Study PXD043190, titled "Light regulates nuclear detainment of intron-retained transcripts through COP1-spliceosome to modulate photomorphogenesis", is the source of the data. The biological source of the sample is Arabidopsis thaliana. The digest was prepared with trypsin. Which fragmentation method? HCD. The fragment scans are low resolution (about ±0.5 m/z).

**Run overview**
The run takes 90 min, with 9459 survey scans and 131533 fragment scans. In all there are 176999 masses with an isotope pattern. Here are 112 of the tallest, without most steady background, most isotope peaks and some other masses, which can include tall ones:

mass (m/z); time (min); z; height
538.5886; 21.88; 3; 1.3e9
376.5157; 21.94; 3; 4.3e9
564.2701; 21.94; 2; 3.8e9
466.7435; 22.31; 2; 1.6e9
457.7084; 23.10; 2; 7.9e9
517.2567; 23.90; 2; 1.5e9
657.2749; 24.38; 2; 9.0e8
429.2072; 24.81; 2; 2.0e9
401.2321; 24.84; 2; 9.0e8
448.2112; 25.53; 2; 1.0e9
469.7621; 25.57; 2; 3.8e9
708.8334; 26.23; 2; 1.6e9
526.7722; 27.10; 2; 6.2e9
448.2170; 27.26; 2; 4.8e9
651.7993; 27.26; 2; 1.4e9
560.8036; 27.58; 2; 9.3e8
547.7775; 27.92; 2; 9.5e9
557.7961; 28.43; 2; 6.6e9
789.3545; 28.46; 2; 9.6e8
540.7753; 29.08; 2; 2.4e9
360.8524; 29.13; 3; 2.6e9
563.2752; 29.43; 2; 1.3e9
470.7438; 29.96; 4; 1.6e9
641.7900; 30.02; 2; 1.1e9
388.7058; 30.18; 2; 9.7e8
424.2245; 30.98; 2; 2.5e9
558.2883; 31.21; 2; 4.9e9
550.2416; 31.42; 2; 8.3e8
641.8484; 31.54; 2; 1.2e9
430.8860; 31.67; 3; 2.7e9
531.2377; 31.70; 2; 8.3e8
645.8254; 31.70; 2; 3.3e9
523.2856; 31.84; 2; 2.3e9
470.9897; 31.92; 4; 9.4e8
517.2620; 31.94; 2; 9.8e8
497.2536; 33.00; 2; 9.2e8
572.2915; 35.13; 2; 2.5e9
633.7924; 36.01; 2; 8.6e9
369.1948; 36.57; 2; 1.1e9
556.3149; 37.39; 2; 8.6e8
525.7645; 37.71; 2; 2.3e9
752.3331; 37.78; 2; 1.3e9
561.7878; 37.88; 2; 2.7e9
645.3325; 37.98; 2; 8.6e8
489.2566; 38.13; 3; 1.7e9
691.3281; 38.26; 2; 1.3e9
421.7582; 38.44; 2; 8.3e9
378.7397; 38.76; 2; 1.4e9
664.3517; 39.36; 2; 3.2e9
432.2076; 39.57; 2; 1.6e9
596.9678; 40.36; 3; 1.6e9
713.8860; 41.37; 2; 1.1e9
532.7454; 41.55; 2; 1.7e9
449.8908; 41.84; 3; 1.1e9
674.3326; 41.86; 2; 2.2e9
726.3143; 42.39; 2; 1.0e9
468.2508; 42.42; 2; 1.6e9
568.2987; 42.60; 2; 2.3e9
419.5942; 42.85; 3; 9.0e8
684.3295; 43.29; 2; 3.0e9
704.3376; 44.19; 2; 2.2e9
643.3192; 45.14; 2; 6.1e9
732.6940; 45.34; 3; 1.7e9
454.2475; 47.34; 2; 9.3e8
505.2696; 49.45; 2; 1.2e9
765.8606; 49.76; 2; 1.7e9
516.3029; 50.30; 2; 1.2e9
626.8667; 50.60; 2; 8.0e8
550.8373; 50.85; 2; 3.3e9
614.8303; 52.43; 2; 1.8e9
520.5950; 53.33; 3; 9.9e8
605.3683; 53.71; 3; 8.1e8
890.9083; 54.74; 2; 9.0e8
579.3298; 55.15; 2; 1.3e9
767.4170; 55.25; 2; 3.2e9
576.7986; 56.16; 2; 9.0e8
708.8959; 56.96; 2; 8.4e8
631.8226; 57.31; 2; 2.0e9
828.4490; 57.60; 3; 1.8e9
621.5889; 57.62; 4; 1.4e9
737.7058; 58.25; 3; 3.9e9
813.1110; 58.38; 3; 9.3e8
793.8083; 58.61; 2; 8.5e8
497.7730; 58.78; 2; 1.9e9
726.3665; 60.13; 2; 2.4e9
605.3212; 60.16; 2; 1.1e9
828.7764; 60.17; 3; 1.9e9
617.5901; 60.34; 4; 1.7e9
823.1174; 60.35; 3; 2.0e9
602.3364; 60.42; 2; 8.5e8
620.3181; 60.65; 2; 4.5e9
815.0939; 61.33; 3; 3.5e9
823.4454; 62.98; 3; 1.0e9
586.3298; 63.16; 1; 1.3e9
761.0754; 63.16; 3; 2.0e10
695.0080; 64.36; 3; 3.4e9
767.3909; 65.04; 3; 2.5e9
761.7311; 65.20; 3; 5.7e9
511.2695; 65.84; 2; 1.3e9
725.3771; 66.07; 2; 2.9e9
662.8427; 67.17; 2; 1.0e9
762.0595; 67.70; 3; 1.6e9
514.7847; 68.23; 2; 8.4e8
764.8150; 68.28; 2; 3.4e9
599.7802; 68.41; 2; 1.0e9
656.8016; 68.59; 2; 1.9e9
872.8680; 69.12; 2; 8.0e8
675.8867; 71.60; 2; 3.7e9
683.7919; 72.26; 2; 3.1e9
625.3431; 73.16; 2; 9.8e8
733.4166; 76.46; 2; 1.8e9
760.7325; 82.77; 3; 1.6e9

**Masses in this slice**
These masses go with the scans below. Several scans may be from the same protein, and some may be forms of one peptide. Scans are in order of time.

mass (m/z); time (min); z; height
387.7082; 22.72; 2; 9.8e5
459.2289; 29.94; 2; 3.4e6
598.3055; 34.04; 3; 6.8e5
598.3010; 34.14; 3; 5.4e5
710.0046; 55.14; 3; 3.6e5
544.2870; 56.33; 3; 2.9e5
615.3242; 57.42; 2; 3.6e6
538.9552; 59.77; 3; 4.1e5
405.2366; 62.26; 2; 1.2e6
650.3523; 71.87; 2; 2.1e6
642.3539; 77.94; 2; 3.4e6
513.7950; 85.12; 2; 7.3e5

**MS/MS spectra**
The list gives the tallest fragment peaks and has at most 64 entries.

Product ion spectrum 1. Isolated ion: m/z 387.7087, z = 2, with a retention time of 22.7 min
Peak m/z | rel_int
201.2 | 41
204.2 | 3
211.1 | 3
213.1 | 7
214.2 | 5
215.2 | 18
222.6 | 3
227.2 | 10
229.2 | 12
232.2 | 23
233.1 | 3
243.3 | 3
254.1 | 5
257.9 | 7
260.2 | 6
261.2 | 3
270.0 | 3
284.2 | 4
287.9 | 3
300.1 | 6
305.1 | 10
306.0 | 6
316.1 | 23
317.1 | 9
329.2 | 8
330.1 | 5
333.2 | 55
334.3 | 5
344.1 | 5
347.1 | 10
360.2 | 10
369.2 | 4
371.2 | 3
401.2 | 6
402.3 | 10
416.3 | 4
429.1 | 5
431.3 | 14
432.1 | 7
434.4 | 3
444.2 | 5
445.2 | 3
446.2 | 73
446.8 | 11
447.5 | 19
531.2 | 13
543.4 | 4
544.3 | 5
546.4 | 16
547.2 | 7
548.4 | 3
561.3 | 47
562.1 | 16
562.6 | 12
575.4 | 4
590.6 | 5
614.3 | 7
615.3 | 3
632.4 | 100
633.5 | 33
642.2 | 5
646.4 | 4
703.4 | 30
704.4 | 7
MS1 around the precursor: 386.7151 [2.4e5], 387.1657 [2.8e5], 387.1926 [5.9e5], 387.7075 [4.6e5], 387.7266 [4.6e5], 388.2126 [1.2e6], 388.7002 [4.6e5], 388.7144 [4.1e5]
Best candidate: AAADITGR
How sure: very high
Source protein: Ribonuclease J (RNJ, Q84W56)
Interpreted peaks: 232.2 [y2 +GR], 333.2 [y3 +T], 446.2 [y4 +I], 561.3 [y5 +D], 632.4 [y6 +A], 703.4 [y7 +A], 329.2 [b4], 316.1 [y3-NH3], 544.3 [y5-NH3], 562.1 [y5 13C], 633.5 [y6 13C], 704.4 [y7 13C]

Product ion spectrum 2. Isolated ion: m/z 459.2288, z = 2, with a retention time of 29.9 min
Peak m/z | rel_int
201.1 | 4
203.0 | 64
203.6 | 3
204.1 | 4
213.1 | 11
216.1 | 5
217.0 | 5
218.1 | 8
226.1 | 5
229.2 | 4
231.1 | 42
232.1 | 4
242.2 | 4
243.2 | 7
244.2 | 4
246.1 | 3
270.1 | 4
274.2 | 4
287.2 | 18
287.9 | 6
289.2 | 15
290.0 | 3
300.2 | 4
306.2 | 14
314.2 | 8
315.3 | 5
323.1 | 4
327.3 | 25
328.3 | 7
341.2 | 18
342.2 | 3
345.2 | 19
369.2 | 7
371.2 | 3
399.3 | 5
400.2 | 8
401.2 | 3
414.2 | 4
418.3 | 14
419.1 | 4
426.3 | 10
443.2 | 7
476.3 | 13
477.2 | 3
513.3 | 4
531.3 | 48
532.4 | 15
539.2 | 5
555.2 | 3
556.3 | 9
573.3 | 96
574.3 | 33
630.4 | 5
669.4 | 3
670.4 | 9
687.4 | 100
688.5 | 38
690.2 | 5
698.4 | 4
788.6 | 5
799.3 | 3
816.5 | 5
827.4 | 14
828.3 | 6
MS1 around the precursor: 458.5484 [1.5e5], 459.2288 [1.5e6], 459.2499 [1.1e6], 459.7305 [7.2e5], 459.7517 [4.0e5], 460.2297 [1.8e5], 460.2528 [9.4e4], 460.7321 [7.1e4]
Best candidate: TENPMAVR
How sure: very high
Source protein: Ribonuclease J (RNJ, Q84W56)
Interpreted peaks: 274.2 [y2 +VR], 476.3 [y4 +MA], 573.3 [y5 +P], 287.2 [y5++], 687.4 [y6 +N], 816.5 [y7 +E], 231.1 [b2 +TE], 669.4 [y6-H2O], 670.4 [y6-NH3], 213.1 [b2-H2O], 555.2 [b5-H2O], 556.3 [b5-NH3], 203.0 [a2], 414.2 [a4], 327.3 [y3-H2O or b3-H2O], 345.2 [b3 or y3], 477.2 [y4 13C], 574.3 [y5 13C], 688.5 [y6 13C]

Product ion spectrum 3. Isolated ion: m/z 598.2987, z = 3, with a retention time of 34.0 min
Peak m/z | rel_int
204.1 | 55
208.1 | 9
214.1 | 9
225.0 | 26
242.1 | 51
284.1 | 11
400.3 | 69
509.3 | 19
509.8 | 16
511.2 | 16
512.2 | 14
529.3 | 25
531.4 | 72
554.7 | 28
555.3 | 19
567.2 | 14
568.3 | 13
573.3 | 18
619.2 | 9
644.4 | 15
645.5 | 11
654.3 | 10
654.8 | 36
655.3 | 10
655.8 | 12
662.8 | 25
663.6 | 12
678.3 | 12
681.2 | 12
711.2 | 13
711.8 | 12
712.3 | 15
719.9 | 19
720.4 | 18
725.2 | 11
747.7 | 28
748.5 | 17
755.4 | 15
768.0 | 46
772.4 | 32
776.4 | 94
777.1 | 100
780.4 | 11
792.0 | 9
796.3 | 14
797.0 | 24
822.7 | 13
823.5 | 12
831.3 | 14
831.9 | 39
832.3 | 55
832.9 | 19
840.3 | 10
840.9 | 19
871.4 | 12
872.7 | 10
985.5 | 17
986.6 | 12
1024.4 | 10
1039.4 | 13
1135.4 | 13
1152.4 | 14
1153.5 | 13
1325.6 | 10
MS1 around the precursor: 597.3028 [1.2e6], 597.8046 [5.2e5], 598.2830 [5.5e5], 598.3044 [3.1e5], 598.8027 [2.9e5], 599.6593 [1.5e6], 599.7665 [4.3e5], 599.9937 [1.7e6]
Best candidate: IQLNSDHNVQDEPVGK
How sure: very high
Source protein: Dicer-like protein 4 (DCL4, P84634)
Interpreted peaks: 204.1 [y2 +GK], 400.3 [y4 +PV], 529.3 [y5 +E], 644.4 [y6 +D], 772.4 [y7 +Q], 871.4 [y8 +V], 985.5 [y9 +N], 619.2 [y11++ +DH], 662.8 [y12++ +S], 719.9 [y13++ +N], 776.4 [y14++ +L], 840.3 [y15++ +Q], 242.1 [b2 +IQ], 755.4 [y7-NH3], 214.1 [a2], 780.4 [a7], 511.2 [b9++ or y5-H2O], 986.6 [y9 13C]

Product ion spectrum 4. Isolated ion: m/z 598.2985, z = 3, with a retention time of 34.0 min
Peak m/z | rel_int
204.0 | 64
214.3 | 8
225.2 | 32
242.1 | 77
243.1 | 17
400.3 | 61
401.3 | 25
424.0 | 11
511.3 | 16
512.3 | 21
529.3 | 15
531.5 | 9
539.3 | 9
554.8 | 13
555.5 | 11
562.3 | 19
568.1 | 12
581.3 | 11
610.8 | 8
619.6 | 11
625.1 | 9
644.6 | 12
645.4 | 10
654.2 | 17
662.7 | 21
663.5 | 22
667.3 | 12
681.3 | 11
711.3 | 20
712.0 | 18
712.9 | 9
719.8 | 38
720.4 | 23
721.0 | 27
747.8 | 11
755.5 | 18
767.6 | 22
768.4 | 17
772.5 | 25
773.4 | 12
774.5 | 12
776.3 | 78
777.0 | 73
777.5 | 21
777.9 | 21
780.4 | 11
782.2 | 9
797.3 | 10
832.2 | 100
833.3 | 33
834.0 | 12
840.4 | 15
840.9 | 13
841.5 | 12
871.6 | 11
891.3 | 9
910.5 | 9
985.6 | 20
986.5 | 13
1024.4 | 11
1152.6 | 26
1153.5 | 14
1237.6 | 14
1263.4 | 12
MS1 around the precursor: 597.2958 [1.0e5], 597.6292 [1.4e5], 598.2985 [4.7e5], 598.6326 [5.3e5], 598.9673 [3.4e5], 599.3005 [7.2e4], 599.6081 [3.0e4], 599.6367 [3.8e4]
The same precursor as scan 3 and at about the same time. The peaks in common include scan 3's y7, y8, y9, y11++, y12++, y13++, y14++ and y15++.
Best candidate: IQLNSDHNVQDEPVGK
How sure: very high
Source protein: Dicer-like protein 4 (DCL4, P84634)
Interpreted peaks: 204.0 [y2 +GK], 400.3 [y4 +PV], 529.3 [y5 +E], 772.5 [y7 +QD], 871.6 [y8 +V], 985.6 [y9 +N], 1237.6 [y11 +DH], 619.6 [y11++], 662.7 [y12++ +S], 719.8 [y13++ +N], 776.3 [y14++ +L], 840.4 [y15++ +Q], 242.1 [b2 +IQ], 767.6 [y14-H2O++], 225.2 [b2-NH3], 539.3 [b5-NH3], 214.3 [a2], 780.4 [a7], 511.3 [b9++ or y5-H2O], 773.4 [y7 13C], 986.5 [y9 13C]

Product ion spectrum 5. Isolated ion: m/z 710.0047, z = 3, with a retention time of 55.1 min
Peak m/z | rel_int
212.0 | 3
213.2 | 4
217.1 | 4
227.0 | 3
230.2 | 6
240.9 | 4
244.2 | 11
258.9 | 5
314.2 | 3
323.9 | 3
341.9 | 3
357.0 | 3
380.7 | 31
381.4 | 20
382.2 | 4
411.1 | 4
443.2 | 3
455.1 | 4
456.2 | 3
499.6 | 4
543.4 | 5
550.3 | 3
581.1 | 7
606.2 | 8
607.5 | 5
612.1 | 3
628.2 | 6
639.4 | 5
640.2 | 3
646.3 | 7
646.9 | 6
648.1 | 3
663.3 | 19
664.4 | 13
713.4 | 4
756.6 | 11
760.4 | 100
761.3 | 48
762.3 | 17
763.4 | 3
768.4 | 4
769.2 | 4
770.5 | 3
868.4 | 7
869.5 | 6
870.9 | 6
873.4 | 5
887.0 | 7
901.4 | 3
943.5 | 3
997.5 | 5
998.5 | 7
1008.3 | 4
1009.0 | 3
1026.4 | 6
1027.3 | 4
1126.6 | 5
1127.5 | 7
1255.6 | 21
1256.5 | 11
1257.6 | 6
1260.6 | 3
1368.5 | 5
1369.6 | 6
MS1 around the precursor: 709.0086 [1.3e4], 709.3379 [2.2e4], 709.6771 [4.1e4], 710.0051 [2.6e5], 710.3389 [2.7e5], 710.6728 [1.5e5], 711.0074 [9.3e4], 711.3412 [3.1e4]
Best candidate: TKPTDPEVEEEIPGGGWMR
How sure: very high
Source protein: Protein BIG GRAIN 1-like E (At1g69160, Q93Z37)
Interpreted peaks: 606.2 [y5], 663.3 [y6 +G], 760.4 [y7 +P], 380.7 [y7++], 873.4 [y8 +I], 1260.6 [y11 +EEE], 901.4 [y16++], 230.2 [b2 +TK], 543.4 [b5 +PTD], 868.4 [b8 +PEV], 997.5 [b9 +E], 1126.6 [b10 +E], 1255.6 [b11 +E], 646.3 [y6-NH3], 213.2 [b2-NH3], 761.3 [y7 13C], 1256.5 [b11 13C]

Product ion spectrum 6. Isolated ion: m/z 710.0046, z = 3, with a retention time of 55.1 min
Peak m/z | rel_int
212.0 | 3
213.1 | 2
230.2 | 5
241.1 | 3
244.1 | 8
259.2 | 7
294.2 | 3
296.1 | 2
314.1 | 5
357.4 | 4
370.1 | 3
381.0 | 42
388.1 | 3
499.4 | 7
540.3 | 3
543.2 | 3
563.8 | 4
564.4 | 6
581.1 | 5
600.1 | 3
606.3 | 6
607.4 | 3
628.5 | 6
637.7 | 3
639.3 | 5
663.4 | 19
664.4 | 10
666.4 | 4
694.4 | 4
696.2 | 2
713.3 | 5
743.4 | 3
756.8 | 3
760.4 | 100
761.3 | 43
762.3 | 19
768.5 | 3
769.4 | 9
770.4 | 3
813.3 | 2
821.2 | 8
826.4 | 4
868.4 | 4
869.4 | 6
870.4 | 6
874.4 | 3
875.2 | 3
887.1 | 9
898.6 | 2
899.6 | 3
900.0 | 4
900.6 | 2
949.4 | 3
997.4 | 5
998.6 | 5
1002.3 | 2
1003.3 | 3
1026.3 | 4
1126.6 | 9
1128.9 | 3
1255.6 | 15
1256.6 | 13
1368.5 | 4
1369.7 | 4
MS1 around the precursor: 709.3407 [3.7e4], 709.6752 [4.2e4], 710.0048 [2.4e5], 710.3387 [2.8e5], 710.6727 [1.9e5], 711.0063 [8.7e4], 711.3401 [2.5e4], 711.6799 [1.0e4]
Same precursor as scan 5 and at about the same time. Recurring here: that scan's b8, b9, b10, b11, y5, y6, y7 and y7++.
Best candidate: TKPTDPEVEEEIPGGGWMR
How sure: very high
Source protein: Protein BIG GRAIN 1-like E (At1g69160, Q93Z37)
Interpreted peaks: 606.3 [y5], 663.4 [y6 +G], 760.4 [y7 +P], 381.0 [y7++], 230.2 [b2 +TK], 769.4 [b7], 868.4 [b8 +V], 997.4 [b9 +E], 499.4 [b9++], 1126.6 [b10 +E], 563.8 [b10++], 1255.6 [b11 +E], 628.5 [b11++], 743.4 [y7-NH3], 607.4 [y5 13C], 664.4 [y6 13C], 761.3 [y7 13C], 770.4 [b7 13C], 1256.6 [b11 13C]

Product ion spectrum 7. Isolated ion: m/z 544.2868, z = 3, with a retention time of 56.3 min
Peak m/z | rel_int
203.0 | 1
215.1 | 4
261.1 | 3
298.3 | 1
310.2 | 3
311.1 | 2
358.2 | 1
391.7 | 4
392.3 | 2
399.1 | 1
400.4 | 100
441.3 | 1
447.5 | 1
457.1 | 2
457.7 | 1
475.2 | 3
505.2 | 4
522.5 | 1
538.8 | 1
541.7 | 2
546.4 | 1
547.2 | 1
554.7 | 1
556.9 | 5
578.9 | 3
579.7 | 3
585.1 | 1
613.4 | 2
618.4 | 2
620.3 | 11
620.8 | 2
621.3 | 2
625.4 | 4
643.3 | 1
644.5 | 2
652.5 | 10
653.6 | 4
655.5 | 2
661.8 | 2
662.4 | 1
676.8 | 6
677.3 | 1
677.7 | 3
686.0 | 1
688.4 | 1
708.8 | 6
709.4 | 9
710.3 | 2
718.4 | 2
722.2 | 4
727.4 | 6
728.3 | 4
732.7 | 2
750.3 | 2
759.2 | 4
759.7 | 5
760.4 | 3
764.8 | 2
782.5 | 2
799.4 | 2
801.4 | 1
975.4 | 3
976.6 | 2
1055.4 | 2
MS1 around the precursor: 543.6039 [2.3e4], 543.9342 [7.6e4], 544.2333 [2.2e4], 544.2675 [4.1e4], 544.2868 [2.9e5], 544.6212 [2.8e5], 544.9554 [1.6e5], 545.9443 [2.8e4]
Best candidate: LTIM(+15.99)IEDPRELER
How sure: very high
Source protein: Ycf3-interacting protein 1, chloroplastic (Y3IP1, Q9LU01)
Interpreted peaks: 799.4 [y6], 400.4 [y6++], 578.9 [y9++ +IED], 652.5 [y10++ +M(+15.99)], 708.8 [y11++ +I], 215.1 [b2 +LT], 475.2 [b4 +IM(+15.99)], 310.2 [b3-H2O]

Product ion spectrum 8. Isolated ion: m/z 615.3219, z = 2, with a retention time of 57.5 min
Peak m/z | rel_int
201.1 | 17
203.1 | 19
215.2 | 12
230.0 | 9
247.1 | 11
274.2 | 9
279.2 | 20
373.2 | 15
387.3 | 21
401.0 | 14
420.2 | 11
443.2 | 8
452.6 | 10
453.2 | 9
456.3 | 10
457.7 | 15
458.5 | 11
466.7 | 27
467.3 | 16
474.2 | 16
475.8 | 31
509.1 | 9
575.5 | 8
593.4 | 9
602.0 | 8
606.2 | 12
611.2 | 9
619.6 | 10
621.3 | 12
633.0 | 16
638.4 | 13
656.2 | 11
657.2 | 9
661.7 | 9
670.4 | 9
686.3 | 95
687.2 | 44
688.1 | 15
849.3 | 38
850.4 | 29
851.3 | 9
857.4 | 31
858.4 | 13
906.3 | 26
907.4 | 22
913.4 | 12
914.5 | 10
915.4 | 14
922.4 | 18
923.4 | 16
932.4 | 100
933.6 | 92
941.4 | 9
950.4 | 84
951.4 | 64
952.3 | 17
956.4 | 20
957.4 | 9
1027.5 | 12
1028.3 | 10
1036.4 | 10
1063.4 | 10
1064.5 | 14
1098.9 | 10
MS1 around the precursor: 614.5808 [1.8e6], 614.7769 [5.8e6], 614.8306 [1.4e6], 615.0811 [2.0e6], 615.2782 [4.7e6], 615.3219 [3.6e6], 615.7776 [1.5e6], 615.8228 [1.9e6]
Best candidate: LSGDPSVGSGVAAL
How sure: low
Source protein: Ribonuclease J (RNJ, Q84W56), if the peptide is right
Interpreted peaks: 203.1 [y2 +AL], 274.2 [y3 +A], 373.2 [y4 +V], 857.4 [y10], 201.1 [b2 +LS], 656.2 [b7], 956.4 [b11], 1027.5 [b12 +A], 230.0 [a3], 606.2 [parent-H2O++], 858.4 [y10 13C], 957.4 [b11 13C]

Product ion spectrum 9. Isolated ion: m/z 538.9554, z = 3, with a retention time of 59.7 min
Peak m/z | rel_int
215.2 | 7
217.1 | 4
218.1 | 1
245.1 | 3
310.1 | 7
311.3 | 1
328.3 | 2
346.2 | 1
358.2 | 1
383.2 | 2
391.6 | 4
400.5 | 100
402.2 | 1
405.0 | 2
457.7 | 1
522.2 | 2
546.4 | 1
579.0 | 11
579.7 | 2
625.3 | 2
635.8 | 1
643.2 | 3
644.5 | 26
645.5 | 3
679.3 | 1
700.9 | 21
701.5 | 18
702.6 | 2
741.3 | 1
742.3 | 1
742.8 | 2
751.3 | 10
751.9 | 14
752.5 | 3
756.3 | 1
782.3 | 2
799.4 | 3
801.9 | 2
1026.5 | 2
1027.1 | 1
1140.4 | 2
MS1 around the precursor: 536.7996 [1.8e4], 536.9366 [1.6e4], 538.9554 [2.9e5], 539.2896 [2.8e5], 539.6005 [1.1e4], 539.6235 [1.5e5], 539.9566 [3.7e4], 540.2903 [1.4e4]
Relative to scan 7, the neutral mass is about 15.99 Da lighter. Recurring here: scan 7's b2, y6, y6++ and y9++. Shifted by that mass, divided by the ion's charge: scan 7's y10++ to 644.5, y11++ to 700.9.
Best candidate: LTIMIEDPRELER
How sure: very high
Source protein: Ycf3-interacting protein 1, chloroplastic (Y3IP1, Q9LU01)
Interpreted peaks: 799.4 [y6], 400.5 [y6++], 522.2 [y8++ +ED], 579.0 [y9++ +I], 644.5 [y10++ +M], 700.9 [y11++ +I], 751.3 [y12++ +T], 215.2 [b2 +LT], 328.3 [b3 +I], 701.5 [b6 +MIE], 391.6 [y6-H2O++]

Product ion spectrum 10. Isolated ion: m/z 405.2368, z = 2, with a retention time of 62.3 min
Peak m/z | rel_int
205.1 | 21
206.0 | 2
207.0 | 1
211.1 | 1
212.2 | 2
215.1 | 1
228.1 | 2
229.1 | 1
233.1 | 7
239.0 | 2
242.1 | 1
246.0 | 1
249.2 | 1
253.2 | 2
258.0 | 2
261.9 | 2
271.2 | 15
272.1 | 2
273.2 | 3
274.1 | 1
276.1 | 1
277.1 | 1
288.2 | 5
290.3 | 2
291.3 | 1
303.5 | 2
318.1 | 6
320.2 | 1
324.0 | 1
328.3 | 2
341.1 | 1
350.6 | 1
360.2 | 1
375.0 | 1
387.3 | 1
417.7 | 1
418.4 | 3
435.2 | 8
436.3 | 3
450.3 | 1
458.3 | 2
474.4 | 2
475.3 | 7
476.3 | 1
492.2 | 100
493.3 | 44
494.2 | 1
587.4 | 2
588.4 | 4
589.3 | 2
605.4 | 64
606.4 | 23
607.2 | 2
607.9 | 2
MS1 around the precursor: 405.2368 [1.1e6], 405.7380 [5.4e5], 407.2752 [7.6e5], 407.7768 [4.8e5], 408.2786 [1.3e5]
Best candidate: GFIGFLR
How sure: very high
Source protein: S-adenosyl-L-methionine-dependent methyltransferases superfamily protein (At1g55450, F4I0B5)
Interpreted peaks: 288.2 [y2 +LR], 435.2 [y3 +F], 492.2 [y4 +G], 605.4 [y5 +I], 205.1 [b2 +GF], 318.1 [b3 +I], 271.2 [y2-NH3], 475.3 [y4-NH3], 588.4 [y5-NH3], 290.3 [a3], 476.3 [y4-NH3 13C], 493.3 [y4 13C], 606.4 [y5 13C]

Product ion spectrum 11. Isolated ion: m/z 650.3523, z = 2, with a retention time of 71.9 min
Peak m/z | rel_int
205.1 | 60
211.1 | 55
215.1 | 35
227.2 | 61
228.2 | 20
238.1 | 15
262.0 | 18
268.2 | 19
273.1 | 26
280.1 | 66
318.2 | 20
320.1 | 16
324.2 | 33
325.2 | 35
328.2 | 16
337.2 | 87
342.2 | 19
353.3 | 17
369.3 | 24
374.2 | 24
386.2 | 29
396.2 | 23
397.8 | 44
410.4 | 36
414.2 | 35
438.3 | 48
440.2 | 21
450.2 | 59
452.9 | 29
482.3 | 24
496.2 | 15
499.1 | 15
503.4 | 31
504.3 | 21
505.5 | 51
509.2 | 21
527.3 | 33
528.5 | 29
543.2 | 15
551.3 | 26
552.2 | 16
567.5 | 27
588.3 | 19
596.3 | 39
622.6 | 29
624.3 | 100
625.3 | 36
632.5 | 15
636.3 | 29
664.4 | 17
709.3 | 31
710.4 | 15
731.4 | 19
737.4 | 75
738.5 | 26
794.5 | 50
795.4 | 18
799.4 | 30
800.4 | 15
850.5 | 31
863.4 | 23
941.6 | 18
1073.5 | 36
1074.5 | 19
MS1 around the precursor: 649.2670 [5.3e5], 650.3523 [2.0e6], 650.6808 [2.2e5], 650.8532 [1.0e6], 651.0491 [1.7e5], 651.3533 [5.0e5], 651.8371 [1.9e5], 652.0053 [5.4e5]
Best candidate: ILPIGGLGEIGM(+15.99)N
How sure: very high
Source protein: Ribonuclease J (RNJ, Q84W56)
Interpreted peaks: 280.1 [y2 +M(+15.99)N], 337.2 [y3 +G], 450.2 [y4 +I], 636.3 [y6 +GE], 863.4 [y9 +GGL], 1073.5 [y11 +PI], 227.2 [b2 +IL], 324.2 [b3 +P], 551.3 [b6 +IGG], 664.4 [b7 +L], 850.5 [b9 +GE], 262.0 [y2-H2O], 320.1 [y3-NH3], 1074.5 [y11 13C]

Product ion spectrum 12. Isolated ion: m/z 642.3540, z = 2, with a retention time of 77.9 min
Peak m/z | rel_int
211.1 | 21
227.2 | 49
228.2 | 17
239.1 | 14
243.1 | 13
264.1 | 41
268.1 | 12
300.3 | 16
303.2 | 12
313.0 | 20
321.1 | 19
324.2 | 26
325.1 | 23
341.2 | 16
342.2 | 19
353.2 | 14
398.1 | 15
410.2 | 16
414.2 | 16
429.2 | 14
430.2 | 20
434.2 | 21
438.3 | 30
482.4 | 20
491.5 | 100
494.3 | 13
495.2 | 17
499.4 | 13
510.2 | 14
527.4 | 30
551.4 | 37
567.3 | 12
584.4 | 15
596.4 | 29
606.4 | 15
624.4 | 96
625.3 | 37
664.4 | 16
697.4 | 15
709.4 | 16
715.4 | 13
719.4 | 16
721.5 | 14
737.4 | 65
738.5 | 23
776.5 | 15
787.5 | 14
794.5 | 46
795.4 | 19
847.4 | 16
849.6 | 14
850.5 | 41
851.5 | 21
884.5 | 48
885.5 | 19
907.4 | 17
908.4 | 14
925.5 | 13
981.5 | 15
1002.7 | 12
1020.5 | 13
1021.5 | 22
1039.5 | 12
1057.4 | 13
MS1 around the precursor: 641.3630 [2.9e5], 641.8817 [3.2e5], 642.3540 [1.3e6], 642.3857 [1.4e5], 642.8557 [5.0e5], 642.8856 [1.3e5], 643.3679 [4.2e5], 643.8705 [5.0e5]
Against scan 11, the neutral mass is about 16.00 Da lighter. The peaks in common include scan 11's b2, b3, b6, b7 and b9. Shifted by that mass: that scan's y2 to 264.1, y3 to 321.1, y4 to 434.2, y9 to 847.4, y11 to 1057.4.
Best candidate: ILPIGGLGEIGMN
How sure: very high
Source protein: Ribonuclease J (RNJ, Q84W56)
Interpreted peaks: 264.1 [y2 +MN], 321.1 [y3 +G], 434.2 [y4 +I], 847.4 [y9], 1057.4 [y11 +PI], 227.2 [b2 +IL], 324.2 [b3 +P], 494.3 [b5 +IG], 551.4 [b6 +G], 664.4 [b7 +L], 721.5 [b8 +G], 850.5 [b9 +E], 1020.5 [b11 +IG], 303.2 [y3-H2O], 851.5 [b9 13C]

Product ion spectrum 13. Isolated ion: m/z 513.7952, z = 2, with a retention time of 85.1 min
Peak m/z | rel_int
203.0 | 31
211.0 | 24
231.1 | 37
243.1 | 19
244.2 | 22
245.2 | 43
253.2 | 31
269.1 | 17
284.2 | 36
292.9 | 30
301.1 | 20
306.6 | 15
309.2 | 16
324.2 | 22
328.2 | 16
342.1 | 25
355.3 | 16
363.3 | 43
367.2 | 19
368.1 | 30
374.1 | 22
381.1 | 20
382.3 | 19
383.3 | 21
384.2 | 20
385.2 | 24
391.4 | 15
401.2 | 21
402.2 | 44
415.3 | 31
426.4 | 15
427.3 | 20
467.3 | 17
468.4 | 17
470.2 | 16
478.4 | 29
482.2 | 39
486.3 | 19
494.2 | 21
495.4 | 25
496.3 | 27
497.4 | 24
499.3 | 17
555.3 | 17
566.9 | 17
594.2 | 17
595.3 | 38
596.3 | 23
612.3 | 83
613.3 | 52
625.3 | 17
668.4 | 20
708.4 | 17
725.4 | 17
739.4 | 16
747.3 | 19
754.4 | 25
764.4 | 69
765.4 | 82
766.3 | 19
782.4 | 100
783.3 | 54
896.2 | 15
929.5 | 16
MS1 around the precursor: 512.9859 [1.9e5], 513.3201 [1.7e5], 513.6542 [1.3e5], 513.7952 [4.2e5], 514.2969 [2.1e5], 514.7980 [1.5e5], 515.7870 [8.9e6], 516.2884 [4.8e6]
Best candidate: TEGNPLLGLL
How sure: very high
Source protein: Binding protein (SMEK1, F4JC31)
Interpreted peaks: 245.2 [y2 +LL], 415.3 [y4 +LG], 739.4 [y7 +NPL], 231.1 [b2 +TE], 402.2 [b4 +GN], 499.3 [b5 +P], 612.3 [b6 +L], 725.4 [b7 +L], 782.4 [b8 +G], 284.2 [y3-H2O], 385.2 [b4-NH3], 482.2 [b5-NH3], 594.2 [b6-H2O], 595.3 [b6-NH3], 708.4 [b7-NH3], 764.4 [b8-H2O], 765.4 [b8-NH3], 203.0 [a2], 766.3 [b8-NH3 13C], 783.3 [b8 13C]

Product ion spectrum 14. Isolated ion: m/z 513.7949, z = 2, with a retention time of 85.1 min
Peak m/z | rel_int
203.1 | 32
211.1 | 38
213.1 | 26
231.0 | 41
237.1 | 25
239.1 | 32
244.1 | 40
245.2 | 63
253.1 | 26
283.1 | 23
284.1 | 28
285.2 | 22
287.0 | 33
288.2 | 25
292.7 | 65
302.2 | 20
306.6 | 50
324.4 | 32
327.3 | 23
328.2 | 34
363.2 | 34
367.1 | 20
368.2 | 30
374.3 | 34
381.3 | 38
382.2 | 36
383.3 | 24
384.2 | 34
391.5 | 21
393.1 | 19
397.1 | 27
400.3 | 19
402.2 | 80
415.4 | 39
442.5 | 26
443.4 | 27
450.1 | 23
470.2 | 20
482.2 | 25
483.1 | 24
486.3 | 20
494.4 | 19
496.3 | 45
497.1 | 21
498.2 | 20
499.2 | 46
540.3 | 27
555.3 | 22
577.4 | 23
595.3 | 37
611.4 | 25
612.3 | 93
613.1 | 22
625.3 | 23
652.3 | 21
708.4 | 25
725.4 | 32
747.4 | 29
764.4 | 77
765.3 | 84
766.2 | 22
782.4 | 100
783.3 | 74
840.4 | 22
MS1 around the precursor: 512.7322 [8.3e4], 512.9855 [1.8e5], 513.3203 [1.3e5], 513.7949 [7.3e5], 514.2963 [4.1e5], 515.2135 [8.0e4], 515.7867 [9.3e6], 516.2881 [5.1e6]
Same precursor as scan 13 and at about the same time. Recurring here: scan 13's b2, b4, b5, b6, b7, b8, y2 and y4.
Best candidate: TEGNPLLGLL
How sure: very high
Source protein: Binding protein (SMEK1, F4JC31)
Interpreted peaks: 245.2 [y2 +LL], 302.2 [y3 +G], 415.4 [y4 +L], 625.3 [y6 +PL], 231.0 [b2 +TE], 288.2 [b3 +G], 402.2 [b4 +N], 499.2 [b5 +P], 612.3 [b6 +L], 725.4 [b7 +L], 782.4 [b8 +G], 213.1 [b2-H2O], 384.2 [b4-H2O], 482.2 [b5-NH3], 708.4 [b7-NH3], 764.4 [b8-H2O], 203.1 [a2], 613.1 [b6 13C]

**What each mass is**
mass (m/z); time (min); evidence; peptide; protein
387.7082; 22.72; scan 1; AAADITGR; RNJ
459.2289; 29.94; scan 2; TENPMAVR; RNJ
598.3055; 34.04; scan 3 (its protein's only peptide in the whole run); IQLNSDHNVQDEPVGK; DCL4 (rests on one peptide)
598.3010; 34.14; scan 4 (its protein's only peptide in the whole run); IQLNSDHNVQDEPVGK; DCL4 (rests on one peptide)
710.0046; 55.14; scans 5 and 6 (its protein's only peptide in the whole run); TKPTDPEVEEEIPGGGWMR; At1g69160 (rests on one peptide)
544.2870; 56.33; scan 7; LTIM(+15.99)IEDPRELER; Y3IP1
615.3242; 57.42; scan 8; LSGDPSVGSGVAAL (uncertain); RNJ, if the peptide is right
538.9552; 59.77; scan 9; LTIMIEDPRELER; Y3IP1
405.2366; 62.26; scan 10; GFIGFLR; S-adenosyl-L-methionine-dependent methyltransferases superfamily protein (F4I0B5)
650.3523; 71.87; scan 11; ILPIGGLGEIGM(+15.99)N; RNJ
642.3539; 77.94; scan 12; ILPIGGLGEIGMN; RNJ
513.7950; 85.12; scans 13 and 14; TEGNPLLGLL; SMEK1

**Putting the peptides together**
- Scans 1, 2, 11 and 12: 3 peptides of Ribonuclease J (RNJ, Q84W56). These scans cover residues 112-124, 347-354 and 663-670 of its 911 residues. Scan 8 may belong here too.